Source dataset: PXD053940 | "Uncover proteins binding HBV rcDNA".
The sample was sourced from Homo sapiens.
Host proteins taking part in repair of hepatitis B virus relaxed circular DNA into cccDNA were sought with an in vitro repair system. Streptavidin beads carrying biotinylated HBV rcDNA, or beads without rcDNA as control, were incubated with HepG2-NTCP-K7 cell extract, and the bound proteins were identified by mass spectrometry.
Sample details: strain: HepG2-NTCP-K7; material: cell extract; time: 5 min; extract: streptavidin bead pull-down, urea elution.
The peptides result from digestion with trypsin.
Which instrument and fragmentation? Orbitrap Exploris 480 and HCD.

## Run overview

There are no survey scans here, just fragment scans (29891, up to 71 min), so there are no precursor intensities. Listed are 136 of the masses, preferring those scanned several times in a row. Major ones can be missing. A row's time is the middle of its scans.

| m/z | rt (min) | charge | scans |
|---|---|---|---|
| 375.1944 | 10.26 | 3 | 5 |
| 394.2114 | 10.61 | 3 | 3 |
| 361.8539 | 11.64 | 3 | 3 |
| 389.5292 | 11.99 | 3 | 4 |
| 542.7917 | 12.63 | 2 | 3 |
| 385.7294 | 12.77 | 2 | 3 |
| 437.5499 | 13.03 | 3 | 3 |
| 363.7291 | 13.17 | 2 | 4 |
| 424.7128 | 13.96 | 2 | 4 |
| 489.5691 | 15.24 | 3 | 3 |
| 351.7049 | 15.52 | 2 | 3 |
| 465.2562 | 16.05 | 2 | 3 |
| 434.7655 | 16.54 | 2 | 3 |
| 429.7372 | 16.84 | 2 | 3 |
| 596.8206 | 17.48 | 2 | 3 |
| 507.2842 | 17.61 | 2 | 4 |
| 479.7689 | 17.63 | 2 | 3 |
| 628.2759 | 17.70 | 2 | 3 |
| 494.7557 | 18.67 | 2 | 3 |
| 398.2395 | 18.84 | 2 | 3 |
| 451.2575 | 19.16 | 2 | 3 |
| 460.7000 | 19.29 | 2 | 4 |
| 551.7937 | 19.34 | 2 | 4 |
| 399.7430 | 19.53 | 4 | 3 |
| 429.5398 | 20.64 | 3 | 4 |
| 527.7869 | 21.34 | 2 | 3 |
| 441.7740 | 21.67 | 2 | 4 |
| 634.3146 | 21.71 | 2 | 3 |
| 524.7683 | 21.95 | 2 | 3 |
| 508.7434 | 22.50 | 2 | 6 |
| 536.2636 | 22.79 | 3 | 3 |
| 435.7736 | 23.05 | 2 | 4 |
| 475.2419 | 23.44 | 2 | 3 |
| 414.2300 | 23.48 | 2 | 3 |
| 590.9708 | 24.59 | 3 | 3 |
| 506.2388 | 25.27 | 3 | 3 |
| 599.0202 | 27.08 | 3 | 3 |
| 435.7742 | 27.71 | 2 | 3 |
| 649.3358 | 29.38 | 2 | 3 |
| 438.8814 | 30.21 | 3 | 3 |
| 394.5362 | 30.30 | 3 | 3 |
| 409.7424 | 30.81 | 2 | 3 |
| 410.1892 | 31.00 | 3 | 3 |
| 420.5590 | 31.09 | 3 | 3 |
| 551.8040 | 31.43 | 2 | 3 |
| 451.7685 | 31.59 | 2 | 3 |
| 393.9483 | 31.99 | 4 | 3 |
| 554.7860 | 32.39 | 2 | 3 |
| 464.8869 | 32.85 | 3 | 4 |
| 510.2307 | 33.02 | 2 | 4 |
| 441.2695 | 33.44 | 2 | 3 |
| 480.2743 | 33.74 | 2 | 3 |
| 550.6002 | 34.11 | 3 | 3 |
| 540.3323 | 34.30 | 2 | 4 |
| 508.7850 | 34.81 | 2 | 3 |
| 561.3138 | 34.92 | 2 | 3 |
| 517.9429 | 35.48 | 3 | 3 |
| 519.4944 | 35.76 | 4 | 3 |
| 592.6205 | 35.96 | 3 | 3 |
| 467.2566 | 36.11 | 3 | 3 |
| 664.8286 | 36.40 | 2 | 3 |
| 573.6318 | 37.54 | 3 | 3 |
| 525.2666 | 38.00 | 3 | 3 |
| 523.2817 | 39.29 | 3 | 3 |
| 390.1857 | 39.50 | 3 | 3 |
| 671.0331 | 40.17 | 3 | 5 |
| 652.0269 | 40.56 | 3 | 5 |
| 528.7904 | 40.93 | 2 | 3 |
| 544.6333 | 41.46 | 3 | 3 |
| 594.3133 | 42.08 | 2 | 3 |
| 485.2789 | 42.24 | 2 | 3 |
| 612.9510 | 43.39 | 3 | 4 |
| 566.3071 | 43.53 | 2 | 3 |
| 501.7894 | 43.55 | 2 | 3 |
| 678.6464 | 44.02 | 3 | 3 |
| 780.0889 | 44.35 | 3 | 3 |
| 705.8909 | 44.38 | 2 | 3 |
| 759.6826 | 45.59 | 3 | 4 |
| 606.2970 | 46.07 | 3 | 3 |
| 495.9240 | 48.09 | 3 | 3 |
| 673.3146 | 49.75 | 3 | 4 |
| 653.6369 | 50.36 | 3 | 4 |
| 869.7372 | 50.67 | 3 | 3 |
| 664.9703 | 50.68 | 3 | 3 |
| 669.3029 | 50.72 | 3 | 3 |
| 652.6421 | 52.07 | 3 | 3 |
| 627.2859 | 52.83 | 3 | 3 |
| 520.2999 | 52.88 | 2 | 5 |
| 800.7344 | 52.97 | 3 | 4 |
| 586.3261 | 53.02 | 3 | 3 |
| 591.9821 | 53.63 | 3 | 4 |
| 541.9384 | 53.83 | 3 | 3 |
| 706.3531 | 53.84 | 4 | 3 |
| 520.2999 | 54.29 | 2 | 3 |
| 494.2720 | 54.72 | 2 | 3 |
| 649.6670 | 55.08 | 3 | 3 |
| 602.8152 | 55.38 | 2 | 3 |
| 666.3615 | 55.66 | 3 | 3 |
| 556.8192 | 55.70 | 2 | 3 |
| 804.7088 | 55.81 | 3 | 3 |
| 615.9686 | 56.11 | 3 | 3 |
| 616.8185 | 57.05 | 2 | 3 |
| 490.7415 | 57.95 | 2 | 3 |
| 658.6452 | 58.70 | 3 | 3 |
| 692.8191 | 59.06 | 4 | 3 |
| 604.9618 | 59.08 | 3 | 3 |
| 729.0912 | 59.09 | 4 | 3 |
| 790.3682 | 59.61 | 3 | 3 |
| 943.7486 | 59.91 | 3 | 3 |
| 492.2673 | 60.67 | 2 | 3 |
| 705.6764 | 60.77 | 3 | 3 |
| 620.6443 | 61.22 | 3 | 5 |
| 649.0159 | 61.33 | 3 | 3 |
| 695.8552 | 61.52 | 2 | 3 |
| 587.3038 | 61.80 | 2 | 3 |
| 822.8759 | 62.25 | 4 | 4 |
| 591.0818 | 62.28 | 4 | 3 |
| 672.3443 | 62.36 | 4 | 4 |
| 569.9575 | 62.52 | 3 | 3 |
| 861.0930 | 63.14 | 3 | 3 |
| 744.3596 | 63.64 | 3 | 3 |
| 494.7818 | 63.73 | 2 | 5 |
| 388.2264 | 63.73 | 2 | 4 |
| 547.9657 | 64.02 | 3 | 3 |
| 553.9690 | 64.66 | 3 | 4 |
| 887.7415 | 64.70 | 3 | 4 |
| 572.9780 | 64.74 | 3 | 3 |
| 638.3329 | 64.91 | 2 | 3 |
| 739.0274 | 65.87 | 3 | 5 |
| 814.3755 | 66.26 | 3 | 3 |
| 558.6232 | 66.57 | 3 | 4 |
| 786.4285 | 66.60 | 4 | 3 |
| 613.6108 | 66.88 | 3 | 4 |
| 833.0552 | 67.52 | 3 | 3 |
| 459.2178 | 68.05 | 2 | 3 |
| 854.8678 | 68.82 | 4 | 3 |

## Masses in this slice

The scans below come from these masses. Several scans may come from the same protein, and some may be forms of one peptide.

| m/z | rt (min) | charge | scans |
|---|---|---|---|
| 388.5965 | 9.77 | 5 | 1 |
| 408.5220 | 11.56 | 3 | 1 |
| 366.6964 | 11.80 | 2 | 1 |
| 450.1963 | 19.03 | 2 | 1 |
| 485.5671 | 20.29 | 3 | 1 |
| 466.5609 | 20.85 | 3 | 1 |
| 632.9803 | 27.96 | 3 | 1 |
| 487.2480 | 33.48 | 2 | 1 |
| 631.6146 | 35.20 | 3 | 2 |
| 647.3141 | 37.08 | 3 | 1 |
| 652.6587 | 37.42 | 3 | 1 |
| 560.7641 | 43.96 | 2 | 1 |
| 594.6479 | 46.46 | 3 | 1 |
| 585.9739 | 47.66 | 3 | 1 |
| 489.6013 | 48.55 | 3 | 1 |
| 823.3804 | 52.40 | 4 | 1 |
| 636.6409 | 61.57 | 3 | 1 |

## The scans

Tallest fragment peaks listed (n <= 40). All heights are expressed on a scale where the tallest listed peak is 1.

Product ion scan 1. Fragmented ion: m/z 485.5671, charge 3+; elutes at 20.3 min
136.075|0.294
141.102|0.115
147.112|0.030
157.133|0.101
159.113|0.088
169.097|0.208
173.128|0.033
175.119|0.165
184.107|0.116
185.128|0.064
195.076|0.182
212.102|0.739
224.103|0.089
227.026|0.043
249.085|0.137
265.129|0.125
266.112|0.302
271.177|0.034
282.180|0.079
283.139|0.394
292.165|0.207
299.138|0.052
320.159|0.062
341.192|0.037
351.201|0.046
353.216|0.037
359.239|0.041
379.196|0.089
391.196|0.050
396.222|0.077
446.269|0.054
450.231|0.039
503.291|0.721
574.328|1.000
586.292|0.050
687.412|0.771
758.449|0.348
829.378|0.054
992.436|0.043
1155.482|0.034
Likeliest peptide: ISVYYNEASSH[Carbamidomethyl]K - possible, 40%
Source protein: Tubulin beta-3 chain (TUBB3, Q13509), if the peptide is right
Assignments: 136.075 (Y immonium), 147.112 (y1), 173.128 (a2), 282.180 (b3-H2O), 341.192 (y2), 586.292 (y5), 829.378 (y7), 992.436 (y8)

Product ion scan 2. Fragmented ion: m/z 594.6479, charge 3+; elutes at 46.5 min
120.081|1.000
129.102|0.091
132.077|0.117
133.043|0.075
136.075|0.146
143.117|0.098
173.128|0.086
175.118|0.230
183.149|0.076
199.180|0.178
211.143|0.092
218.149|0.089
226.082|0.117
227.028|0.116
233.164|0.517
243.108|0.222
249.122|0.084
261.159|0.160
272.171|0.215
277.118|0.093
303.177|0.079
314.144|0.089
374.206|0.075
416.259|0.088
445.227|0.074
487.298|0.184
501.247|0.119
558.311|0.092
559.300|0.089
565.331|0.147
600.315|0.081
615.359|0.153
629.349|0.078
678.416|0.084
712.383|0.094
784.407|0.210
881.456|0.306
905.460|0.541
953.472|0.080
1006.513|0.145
Likeliest peptide: AVHHLATVDC[Carbamidomethyl]IFSLAK - probable, 90%
Source protein: DNA mismatch repair protein Msh3 (MSH3, P20585)
Assignments: 120.081 (F immonium), 129.102 (y1-H2O), 133.043 (C(cam) immonium), 143.117 (a2), 218.149 (y2), 445.227 (b4), 558.311 (b5), 565.331 (y5), 629.349 (b6), 678.416 (y6), 712.383 (b7-H2O), 953.472 (y8)
Probably co-isolated: FLFENQTPAHVYYR (3+), giving 175.118 (y1), 261.159 (b2), 501.247 (y3), 600.315 (y4), 905.460 (y7), 1006.513 (y8)

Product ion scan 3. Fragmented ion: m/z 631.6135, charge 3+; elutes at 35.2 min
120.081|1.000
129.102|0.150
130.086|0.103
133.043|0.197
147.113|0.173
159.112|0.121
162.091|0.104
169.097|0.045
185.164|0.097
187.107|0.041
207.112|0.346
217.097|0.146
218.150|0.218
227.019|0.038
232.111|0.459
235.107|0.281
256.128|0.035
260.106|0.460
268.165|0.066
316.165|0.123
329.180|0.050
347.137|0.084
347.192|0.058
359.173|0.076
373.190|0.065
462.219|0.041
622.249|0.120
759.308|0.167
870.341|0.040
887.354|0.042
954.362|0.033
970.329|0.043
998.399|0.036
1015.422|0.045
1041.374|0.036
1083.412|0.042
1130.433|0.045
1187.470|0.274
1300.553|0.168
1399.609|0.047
Likeliest peptide: FSVC[Carbamidomethyl]VLGDQQHC[Carbamidomethyl]DEAK - confident, 99%
Source protein: Large ribosomal subunit protein uL1 (RPL10A, P62906)
Assignments: 120.081 (F immonium), 129.102 (y1-H2O), 130.086 (y1-NH3), 133.043 (C(cam) immonium), 147.113 (y1), 159.112 (internal SV-CO), 169.097 (internal SV-H2O), 187.107 (internal SV), 207.112 (a2), 217.097 (b2-H2O), 218.150 (y2), 232.111 (internal VC[Carbamidomethyl]-CO), 235.107 (b2), 260.106 (internal VC[Carbamidomethyl]), 316.165 (b3-H2O), 329.180 (y3-H2O), 347.137 (internal SVC[Carbamidomethyl]), 347.192 (y3), 359.173 (internal VC[Carbamidomethyl]V), 373.190 (internal C[Carbamidomethyl]VL), 462.219 (y4), 622.249 (y5), 759.308 (y6), 870.341 (y7-NH3), 998.399 (y8-NH3), 1015.422 (y8), 1187.470 (y10), 1300.553 (y11)

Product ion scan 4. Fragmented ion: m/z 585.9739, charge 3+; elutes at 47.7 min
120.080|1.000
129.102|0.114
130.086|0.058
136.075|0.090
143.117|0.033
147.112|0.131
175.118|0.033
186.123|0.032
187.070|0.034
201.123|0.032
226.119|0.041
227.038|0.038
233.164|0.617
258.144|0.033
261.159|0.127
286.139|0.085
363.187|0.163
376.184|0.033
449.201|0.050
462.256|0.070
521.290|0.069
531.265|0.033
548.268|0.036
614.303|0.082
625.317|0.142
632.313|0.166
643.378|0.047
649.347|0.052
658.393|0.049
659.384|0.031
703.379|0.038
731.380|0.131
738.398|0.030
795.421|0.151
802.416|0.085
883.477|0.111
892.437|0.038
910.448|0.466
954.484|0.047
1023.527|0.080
Likeliest peptide: [Carbamyl]-SRPFTVAASFQSTSVK - unlikely, 35%
Source protein: LIM domain and actin-binding protein 1 (LIMA1, Q9UHB6), if the peptide is right
Assignments: 120.080 (F immonium), 129.102 (y1-H2O), 130.086 (y1-NH3), 147.112 (y1), 521.290 (y5), 531.265 (b4), 614.303 (b5-H2O), 632.313 (b5), 649.347 (y6), 731.380 (b6), 802.416 (b7), 954.484 (y9)

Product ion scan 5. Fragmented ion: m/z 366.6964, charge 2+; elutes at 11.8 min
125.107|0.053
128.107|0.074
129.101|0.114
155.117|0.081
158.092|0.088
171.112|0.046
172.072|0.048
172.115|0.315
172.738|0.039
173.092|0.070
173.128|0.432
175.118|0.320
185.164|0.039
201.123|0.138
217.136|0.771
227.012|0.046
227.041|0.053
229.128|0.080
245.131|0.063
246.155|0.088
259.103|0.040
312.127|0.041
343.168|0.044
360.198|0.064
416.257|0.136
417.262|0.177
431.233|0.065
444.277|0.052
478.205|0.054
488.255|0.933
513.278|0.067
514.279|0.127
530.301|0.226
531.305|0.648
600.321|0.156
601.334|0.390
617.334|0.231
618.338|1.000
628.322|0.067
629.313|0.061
Likeliest peptide: MLGAQGR - confident, 99%
Source protein: Cytosolic Fe-S cluster assembly factor NUBP2 (NUBP2, Q9Y5Y2)
Assignments: 158.092 (y1-NH3), 175.118 (y1), 217.136 (a2), 245.131 (b2), 343.168 (y3-NH3), 360.198 (y3), 431.233 (y4), 488.255 (y5), 601.334 (y6)

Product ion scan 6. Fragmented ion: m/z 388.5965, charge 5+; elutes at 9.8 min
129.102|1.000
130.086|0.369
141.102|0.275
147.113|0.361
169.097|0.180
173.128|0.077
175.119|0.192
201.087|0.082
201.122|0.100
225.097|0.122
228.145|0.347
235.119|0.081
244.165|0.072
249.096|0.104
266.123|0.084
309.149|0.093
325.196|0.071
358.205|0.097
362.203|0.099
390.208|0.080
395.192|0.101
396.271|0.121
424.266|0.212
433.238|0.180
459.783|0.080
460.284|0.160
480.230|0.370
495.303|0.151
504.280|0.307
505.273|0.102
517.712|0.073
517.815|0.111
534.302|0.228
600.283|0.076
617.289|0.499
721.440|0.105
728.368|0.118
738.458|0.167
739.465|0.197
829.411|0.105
Likeliest peptide: HRADHPPAEVTSHAASGAK - probable, 90%
Source protein: LIM domain and actin-binding protein 1 (LIMA1, Q9UHB6)
Assignments: 129.102 (y1-H2O), 130.086 (y1-NH3), 147.113 (y1), 201.122 (y2-NH3), 309.149 (b5^2+), 362.203 (y4), 395.192 (internal PPAE), 433.238 (y5), 480.230 (b4), 504.280 (y6), 617.289 (b5), 728.368 (y8), 829.411 (y9)

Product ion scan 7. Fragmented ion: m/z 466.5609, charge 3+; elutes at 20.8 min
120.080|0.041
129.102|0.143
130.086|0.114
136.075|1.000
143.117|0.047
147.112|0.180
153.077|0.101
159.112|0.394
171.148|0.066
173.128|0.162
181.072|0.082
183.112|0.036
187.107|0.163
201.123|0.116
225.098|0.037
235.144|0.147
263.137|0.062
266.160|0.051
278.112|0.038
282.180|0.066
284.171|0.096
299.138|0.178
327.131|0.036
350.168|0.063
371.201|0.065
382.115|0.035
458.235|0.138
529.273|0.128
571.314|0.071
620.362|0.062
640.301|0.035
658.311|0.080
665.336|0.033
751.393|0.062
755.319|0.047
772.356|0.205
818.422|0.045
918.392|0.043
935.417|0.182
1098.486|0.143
Likeliest peptide: ISVYYNEASSHK - confident, 99%
Source protein: Tubulin beta-3 chain (TUBB3, Q13509)
Assignments: 129.102 (y1-H2O), 130.086 (y1-NH3), 136.075 (Y immonium), 147.112 (y1), 159.112 (internal SV-CO), 173.128 (a2), 183.112 (b2-H2O), 187.107 (internal SV), 201.123 (b2), 225.098 (internal SH), 235.144 (internal VY-CO), 263.137 (internal VY), 266.160 (y2-H2O), 278.112 (internal YN), 282.180 (b3-H2O), 284.171 (y2), 299.138 (internal YY-CO), 327.131 (internal YY), 350.168 (internal SVY), 371.201 (y3), 458.235 (y4), 529.273 (y5), 640.301 (y6-H2O), 658.311 (y6), 772.356 (y7), 918.392 (y8-NH3), 935.417 (y8), 1098.486 (y9)

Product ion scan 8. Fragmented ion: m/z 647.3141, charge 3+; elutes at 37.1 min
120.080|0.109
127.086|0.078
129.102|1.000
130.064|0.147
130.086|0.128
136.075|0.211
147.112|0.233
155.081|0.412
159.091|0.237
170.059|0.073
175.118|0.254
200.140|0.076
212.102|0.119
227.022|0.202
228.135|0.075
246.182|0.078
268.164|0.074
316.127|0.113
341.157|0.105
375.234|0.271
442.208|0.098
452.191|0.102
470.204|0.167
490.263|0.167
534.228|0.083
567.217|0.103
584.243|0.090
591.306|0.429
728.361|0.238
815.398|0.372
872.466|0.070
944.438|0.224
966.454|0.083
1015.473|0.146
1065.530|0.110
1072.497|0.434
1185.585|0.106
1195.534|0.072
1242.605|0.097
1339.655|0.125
Likeliest peptide: [Carbamyl]-KWENPGLGAESHTDSLR - probable, 85%
Source protein: LIM domain and actin-binding protein 1 (LIMA1, Q9UHB6)
Assignments: 127.086 (internal PG-CO), 155.081 (internal PG), 159.091 (W immonium), 175.118 (y1), 212.102 (internal NP), 228.135 (internal GLG), 268.164 (internal PGL), 316.127 (internal WE), 341.157 (b2-NH3), 375.234 (y3), 470.204 (b3-NH3), 490.263 (y4), 584.243 (b4-NH3), 591.306 (y5), 728.361 (y6), 815.398 (y7), 944.438 (y8), 1015.473 (y9), 1072.497 (y10), 1185.585 (y11), 1195.534 (b11-NH3), 1242.605 (y12), 1339.655 (y13)

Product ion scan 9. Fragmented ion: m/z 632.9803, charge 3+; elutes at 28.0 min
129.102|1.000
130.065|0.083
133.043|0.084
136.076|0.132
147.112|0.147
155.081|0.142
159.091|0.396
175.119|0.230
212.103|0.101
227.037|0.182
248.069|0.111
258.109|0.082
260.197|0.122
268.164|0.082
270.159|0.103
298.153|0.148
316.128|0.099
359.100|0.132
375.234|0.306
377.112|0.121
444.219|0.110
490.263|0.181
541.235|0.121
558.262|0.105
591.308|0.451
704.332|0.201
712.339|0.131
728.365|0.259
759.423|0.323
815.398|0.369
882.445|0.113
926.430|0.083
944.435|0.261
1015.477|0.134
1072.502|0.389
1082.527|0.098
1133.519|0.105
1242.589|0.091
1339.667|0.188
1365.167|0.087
Relative to scan 8, this peptide measures about 43.00 Da lighter. The peaks in common include that scan's y5, y6, y7, y8, y9, y10, y12 and y13.
Likeliest peptide: KWENPGLGAESHTDSLR - confident, 99%
Source protein: LIM domain and actin-binding protein 1 (LIMA1, Q9UHB6)
Assignments: 155.081 (internal PG), 159.091 (W immonium), 175.119 (y1), 212.103 (internal NP), 258.109 (internal GAE), 268.164 (internal PGL), 298.153 (b2-NH3), 316.128 (internal WE), 375.234 (y3), 444.219 (b3), 490.263 (y4), 541.235 (b4-NH3), 558.262 (b4), 591.308 (y5), 704.332 (b13^2+), 712.339 (b6), 728.365 (y6), 815.398 (y7), 882.445 (b8), 926.430 (y8-H2O), 944.435 (y8), 1015.477 (y9), 1072.502 (y10), 1082.527 (b10), 1242.589 (y12), 1339.667 (y13)

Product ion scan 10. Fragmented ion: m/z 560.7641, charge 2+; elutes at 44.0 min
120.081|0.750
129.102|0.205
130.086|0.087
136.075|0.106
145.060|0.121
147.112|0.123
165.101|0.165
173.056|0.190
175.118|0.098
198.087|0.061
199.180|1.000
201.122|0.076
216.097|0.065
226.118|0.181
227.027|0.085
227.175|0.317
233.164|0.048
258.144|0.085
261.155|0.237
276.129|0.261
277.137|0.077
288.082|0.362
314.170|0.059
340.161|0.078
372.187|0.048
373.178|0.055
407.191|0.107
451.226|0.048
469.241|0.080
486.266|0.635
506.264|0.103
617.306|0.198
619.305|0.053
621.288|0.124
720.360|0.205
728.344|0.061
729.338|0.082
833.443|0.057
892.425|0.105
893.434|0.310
Likeliest peptide: DGDIVDVMEK - confident, 99%
Source protein: Sorbin and SH3 domain-containing protein 1 (SORBS1, Q9BX66)
Assignments: 129.102 (y1-H2O), 130.086 (y1-NH3), 145.060 (a2), 147.112 (y1), 173.056 (b2), 258.144 (y2-H2O), 288.082 (b3), 314.170 (internal VDV), 407.191 (y3), 506.264 (y4), 621.288 (y5), 720.360 (y6), 833.443 (y7)

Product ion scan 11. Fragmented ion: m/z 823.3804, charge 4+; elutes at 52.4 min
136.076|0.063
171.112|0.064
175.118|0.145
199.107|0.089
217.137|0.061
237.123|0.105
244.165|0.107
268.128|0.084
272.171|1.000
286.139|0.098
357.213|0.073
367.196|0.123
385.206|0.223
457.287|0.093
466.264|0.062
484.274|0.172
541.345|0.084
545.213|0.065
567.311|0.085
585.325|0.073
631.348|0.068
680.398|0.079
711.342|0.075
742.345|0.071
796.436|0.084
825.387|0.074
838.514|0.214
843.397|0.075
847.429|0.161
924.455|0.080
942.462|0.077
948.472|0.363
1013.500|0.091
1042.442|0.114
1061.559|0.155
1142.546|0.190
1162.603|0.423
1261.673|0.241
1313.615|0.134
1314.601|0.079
Likeliest peptide: AYHEQLTVAEITNAC[Carbamidomethyl]FEPANQM[Oxidation]VKC[Carbamidomethyl]D[Dehydrated]PR - unlikely, 25%
Source protein: Tubulin alpha-1C chain (TUBA1C, Q9BQE3), if the peptide is right
Assignments: 136.076 (Y immonium), 175.118 (y1), 272.171 (y2), 742.345 (b6), 825.387 (b7-H2O), 843.397 (b7), 924.455 (b8-H2O), 942.462 (b8), 1013.500 (b9), 1142.546 (b10), 1313.615 (y11)

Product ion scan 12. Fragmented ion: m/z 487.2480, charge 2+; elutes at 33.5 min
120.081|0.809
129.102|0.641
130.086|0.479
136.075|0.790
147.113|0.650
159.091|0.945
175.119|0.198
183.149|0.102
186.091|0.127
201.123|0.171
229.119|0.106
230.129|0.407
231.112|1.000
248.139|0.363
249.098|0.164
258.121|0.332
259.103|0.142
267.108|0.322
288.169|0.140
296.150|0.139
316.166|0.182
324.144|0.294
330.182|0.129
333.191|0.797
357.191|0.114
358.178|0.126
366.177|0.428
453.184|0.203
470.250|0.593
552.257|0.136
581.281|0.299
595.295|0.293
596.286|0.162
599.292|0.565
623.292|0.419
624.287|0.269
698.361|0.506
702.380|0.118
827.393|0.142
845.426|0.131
Likeliest peptide: DGVLDVEAR - likely, 65%
Source protein: 3'-5' exoribonuclease HELZ2 (HELZ2, Q9BYK8), if the peptide is right
Assignments: 175.119 (y1), 357.191 (y3-H2O), 358.178 (y3-NH3), 599.292 (b6), 702.380 (y6)

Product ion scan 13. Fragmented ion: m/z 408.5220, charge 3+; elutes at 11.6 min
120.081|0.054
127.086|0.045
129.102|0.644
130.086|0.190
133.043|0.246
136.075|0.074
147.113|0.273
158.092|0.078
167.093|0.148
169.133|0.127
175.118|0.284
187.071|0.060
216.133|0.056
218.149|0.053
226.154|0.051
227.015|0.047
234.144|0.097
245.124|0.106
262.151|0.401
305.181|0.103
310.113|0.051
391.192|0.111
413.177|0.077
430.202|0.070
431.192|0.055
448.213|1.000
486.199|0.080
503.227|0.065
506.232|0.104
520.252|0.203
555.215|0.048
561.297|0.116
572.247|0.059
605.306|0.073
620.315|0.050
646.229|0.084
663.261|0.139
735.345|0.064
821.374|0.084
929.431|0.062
Likeliest peptide: KMENC[Carbamidomethyl]LGESR - confident, 99%
Source protein: LIM domain and actin-binding protein 1 (LIMA1, Q9UHB6)
Assignments: 133.043 (C(cam) immonium), 158.092 (y1-NH3), 175.118 (y1), 187.071 (internal GE), 245.124 (y2-NH3), 262.151 (y2), 391.192 (y3), 430.202 (y4-H2O), 448.213 (y4), 486.199 (b4-NH3), 503.227 (b4), 561.297 (y5), 646.229 (b5-NH3), 663.261 (b5)

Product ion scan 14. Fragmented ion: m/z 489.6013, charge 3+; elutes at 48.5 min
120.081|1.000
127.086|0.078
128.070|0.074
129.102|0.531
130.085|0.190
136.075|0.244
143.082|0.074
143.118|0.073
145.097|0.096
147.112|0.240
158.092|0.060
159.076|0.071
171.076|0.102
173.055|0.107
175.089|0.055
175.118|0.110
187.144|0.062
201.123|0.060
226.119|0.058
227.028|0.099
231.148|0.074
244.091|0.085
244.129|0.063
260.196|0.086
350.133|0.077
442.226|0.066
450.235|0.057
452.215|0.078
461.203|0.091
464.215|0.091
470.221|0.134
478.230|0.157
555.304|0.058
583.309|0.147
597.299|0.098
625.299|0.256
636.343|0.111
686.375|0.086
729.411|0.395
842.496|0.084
Likeliest peptide: KYDAFLAS[Dehydrated]ESLIK - unlikely, 35%; or KYDAFLASES[Dehydrated]LIK - unlikely, 35%; or KYDAFLASE[Dehydrated]SLIK - unlikely, 20%
The doubt is over which residue is modified.
Source protein: Large ribosomal subunit protein uL1 (RPL10A, P62906)
Assignments (top candidate): 120.081 (F immonium), 129.102 (y1-H2O), 130.085 (y1-NH3), 136.075 (Y immonium), 147.112 (y1), 187.144 (y3^2+), 201.123 (internal SL), 260.196 (y2), 350.133 (internal YDA), 450.235 (a4), 461.203 (b4-NH3), 478.230 (b4), 597.299 (a5), 625.299 (b5), 729.411 (y7), 842.496 (y8)

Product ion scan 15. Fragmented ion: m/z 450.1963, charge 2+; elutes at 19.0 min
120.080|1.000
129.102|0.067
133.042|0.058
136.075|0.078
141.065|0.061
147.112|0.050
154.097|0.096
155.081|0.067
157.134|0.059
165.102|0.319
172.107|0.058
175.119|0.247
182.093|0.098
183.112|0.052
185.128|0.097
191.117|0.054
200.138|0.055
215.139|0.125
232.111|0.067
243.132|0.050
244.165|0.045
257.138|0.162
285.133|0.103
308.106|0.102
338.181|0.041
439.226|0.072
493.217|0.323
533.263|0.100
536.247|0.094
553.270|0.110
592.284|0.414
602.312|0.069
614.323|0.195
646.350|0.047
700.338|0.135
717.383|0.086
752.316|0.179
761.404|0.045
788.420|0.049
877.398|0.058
Likeliest peptide: FC[Carbamidomethyl]VSC[Carbamidomethyl]AR - probable, 95%
Source protein: DNA (cytosine-5)-methyltransferase 1 (DNMT1, P26358)
Assignments: 120.080 (F immonium), 133.042 (C(cam) immonium), 175.119 (y1), 308.106 (b2), 493.217 (y4), 592.284 (y5), 752.316 (y6)

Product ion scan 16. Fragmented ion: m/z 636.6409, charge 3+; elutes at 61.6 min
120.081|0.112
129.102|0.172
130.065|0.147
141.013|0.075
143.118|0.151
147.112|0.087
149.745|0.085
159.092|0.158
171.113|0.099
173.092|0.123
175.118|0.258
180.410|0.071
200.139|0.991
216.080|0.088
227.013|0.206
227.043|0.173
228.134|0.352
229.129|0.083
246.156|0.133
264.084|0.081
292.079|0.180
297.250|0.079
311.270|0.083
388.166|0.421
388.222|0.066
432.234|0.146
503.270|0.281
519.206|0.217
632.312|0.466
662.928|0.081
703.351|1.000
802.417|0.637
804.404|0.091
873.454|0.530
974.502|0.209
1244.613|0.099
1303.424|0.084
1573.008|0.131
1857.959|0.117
Likeliest peptide: [Carbamidomethyl]-AVC[Carbamidomethyl]MLSNTTAVAEAWAR - likely, 70%
Source protein: Tubulin alpha-1C chain (TUBA1C, Q9BQE3), if the peptide is right
Assignments: 143.118 (internal AV-CO), 159.092 (W immonium), 171.113 (internal AV), 173.092 (internal TA), 175.118 (y1), 200.139 (a2), 228.134 (b2), 229.129 (y2-NH3), 246.156 (y2), 264.084 (internal C[Carbamidomethyl]M-CO), 292.079 (internal C[Carbamidomethyl]M), 388.166 (b3), 432.234 (y3), 503.270 (y4), 519.206 (b4), 632.312 (y5), 703.351 (y6), 802.417 (y7), 873.454 (y8), 974.502 (y9)

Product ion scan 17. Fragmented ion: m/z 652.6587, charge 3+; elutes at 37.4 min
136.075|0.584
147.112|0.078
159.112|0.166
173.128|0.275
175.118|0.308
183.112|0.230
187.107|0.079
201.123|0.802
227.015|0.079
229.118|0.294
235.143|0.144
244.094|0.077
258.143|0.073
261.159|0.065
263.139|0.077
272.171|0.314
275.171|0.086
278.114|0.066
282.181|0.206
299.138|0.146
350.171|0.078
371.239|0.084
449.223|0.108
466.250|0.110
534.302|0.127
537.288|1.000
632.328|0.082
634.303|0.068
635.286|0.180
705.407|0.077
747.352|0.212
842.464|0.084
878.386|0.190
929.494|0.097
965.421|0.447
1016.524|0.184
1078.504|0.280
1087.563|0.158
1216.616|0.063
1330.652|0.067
Against scan 7, the neutral mass is about 558.29 Da heavier. Recurring here: that scan's b2. Shifted by that mass: scan 7's y1 to 705.407 (y5 here), y2 to 842.464 (y6 here), y3 to 929.494 (y7 here), y4 to 1016.524 (y8 here), y5 to 1087.563 (y9 here).
Likeliest peptide: ISVYYNEASSHK[Carbamyl]YVPR - probable, 90%
Source protein: Tubulin beta-3 chain (TUBB3, Q13509)
Assignments: 136.075 (Y immonium), 159.112 (internal SV-CO), 173.128 (a2), 175.118 (y1), 183.112 (b2-H2O), 187.107 (internal SV), 201.123 (b2), 235.143 (internal VY-CO), 244.094 (internal NE), 263.139 (internal VY), 272.171 (y2), 278.114 (internal YN), 282.181 (b3-H2O), 350.171 (internal SVY), 371.239 (y3), 534.302 (y4), 705.407 (y5), 747.352 (y12^2+), 842.464 (y6), 929.494 (y7), 1016.524 (y8), 1087.563 (y9), 1216.616 (y10), 1330.652 (y11)

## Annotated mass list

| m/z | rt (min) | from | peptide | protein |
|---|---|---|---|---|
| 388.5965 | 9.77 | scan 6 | HRADHPPAEVTSHAASGAK | LIMA1 |
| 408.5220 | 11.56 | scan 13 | KMENC[Carbamidomethyl]LGESR | LIMA1 |
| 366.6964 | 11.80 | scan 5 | MLGAQGR | NUBP2 |
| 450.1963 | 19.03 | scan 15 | FC[Carbamidomethyl]VSC[Carbamidomethyl]AR | DNMT1 |
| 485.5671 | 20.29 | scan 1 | ISVYYNEASSH[Carbamidomethyl]K (only a guess) | TUBB3, if the peptide is right |
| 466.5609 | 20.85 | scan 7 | ISVYYNEASSHK | TUBB3 |
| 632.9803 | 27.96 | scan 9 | KWENPGLGAESHTDSLR | LIMA1 |
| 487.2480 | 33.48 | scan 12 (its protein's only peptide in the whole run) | DGVLDVEAR (uncertain) | HELZ2, if the peptide is right (rests on one peptide) |
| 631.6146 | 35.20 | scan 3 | FSVC[Carbamidomethyl]VLGDQQHC[Carbamidomethyl]DEAK | RPL10A |
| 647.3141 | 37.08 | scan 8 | [Carbamyl]-KWENPGLGAESHTDSLR | LIMA1 |
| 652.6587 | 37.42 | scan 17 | ISVYYNEASSHK[Carbamyl]YVPR | TUBB3 |
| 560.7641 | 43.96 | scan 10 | DGDIVDVMEK | SORBS1 |
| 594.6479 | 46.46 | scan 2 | AVHHLATVDC[Carbamidomethyl]IFSLAK | MSH3 |
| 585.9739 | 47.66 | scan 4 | [Carbamyl]-SRPFTVAASFQSTSVK (only a guess) | LIMA1, if the peptide is right |
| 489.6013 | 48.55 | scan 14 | KYDAFLAS[Dehydrated]ESLIK (site uncertain) | RPL10A |
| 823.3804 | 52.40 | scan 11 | AYHEQLTVAEITNAC[Carbamidomethyl]FEPANQM[Oxidation]VKC[Carbamidomethyl]D[Dehydrated]PR (only a guess) | TUBA1C, if the peptide is right |
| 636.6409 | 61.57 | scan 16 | [Carbamidomethyl]-AVC[Carbamidomethyl]MLSNTTAVAEAWAR (uncertain) | TUBA1C, if the peptide is right |

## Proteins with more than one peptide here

- Scans 3 and 14: 2 peptides of Large ribosomal subunit protein uL1 (RPL10A, P62906). These scans cover residues 63-78 and 106-118 of its 217 residues.
- Scans 6, 8, 9 and 13: 3 peptides of LIM domain and actin-binding protein 1 (LIMA1, Q9UHB6). These scans cover residues 75-91, 99-117 and 160-169 of its 759 residues. Scan 4 may belong here too.
- Scans 7 and 17: 2 peptides of Tubulin beta-3 chain (TUBB3, Q13509). These scans cover residues 47-62 of its 450 residues. Scan 1 may belong here too.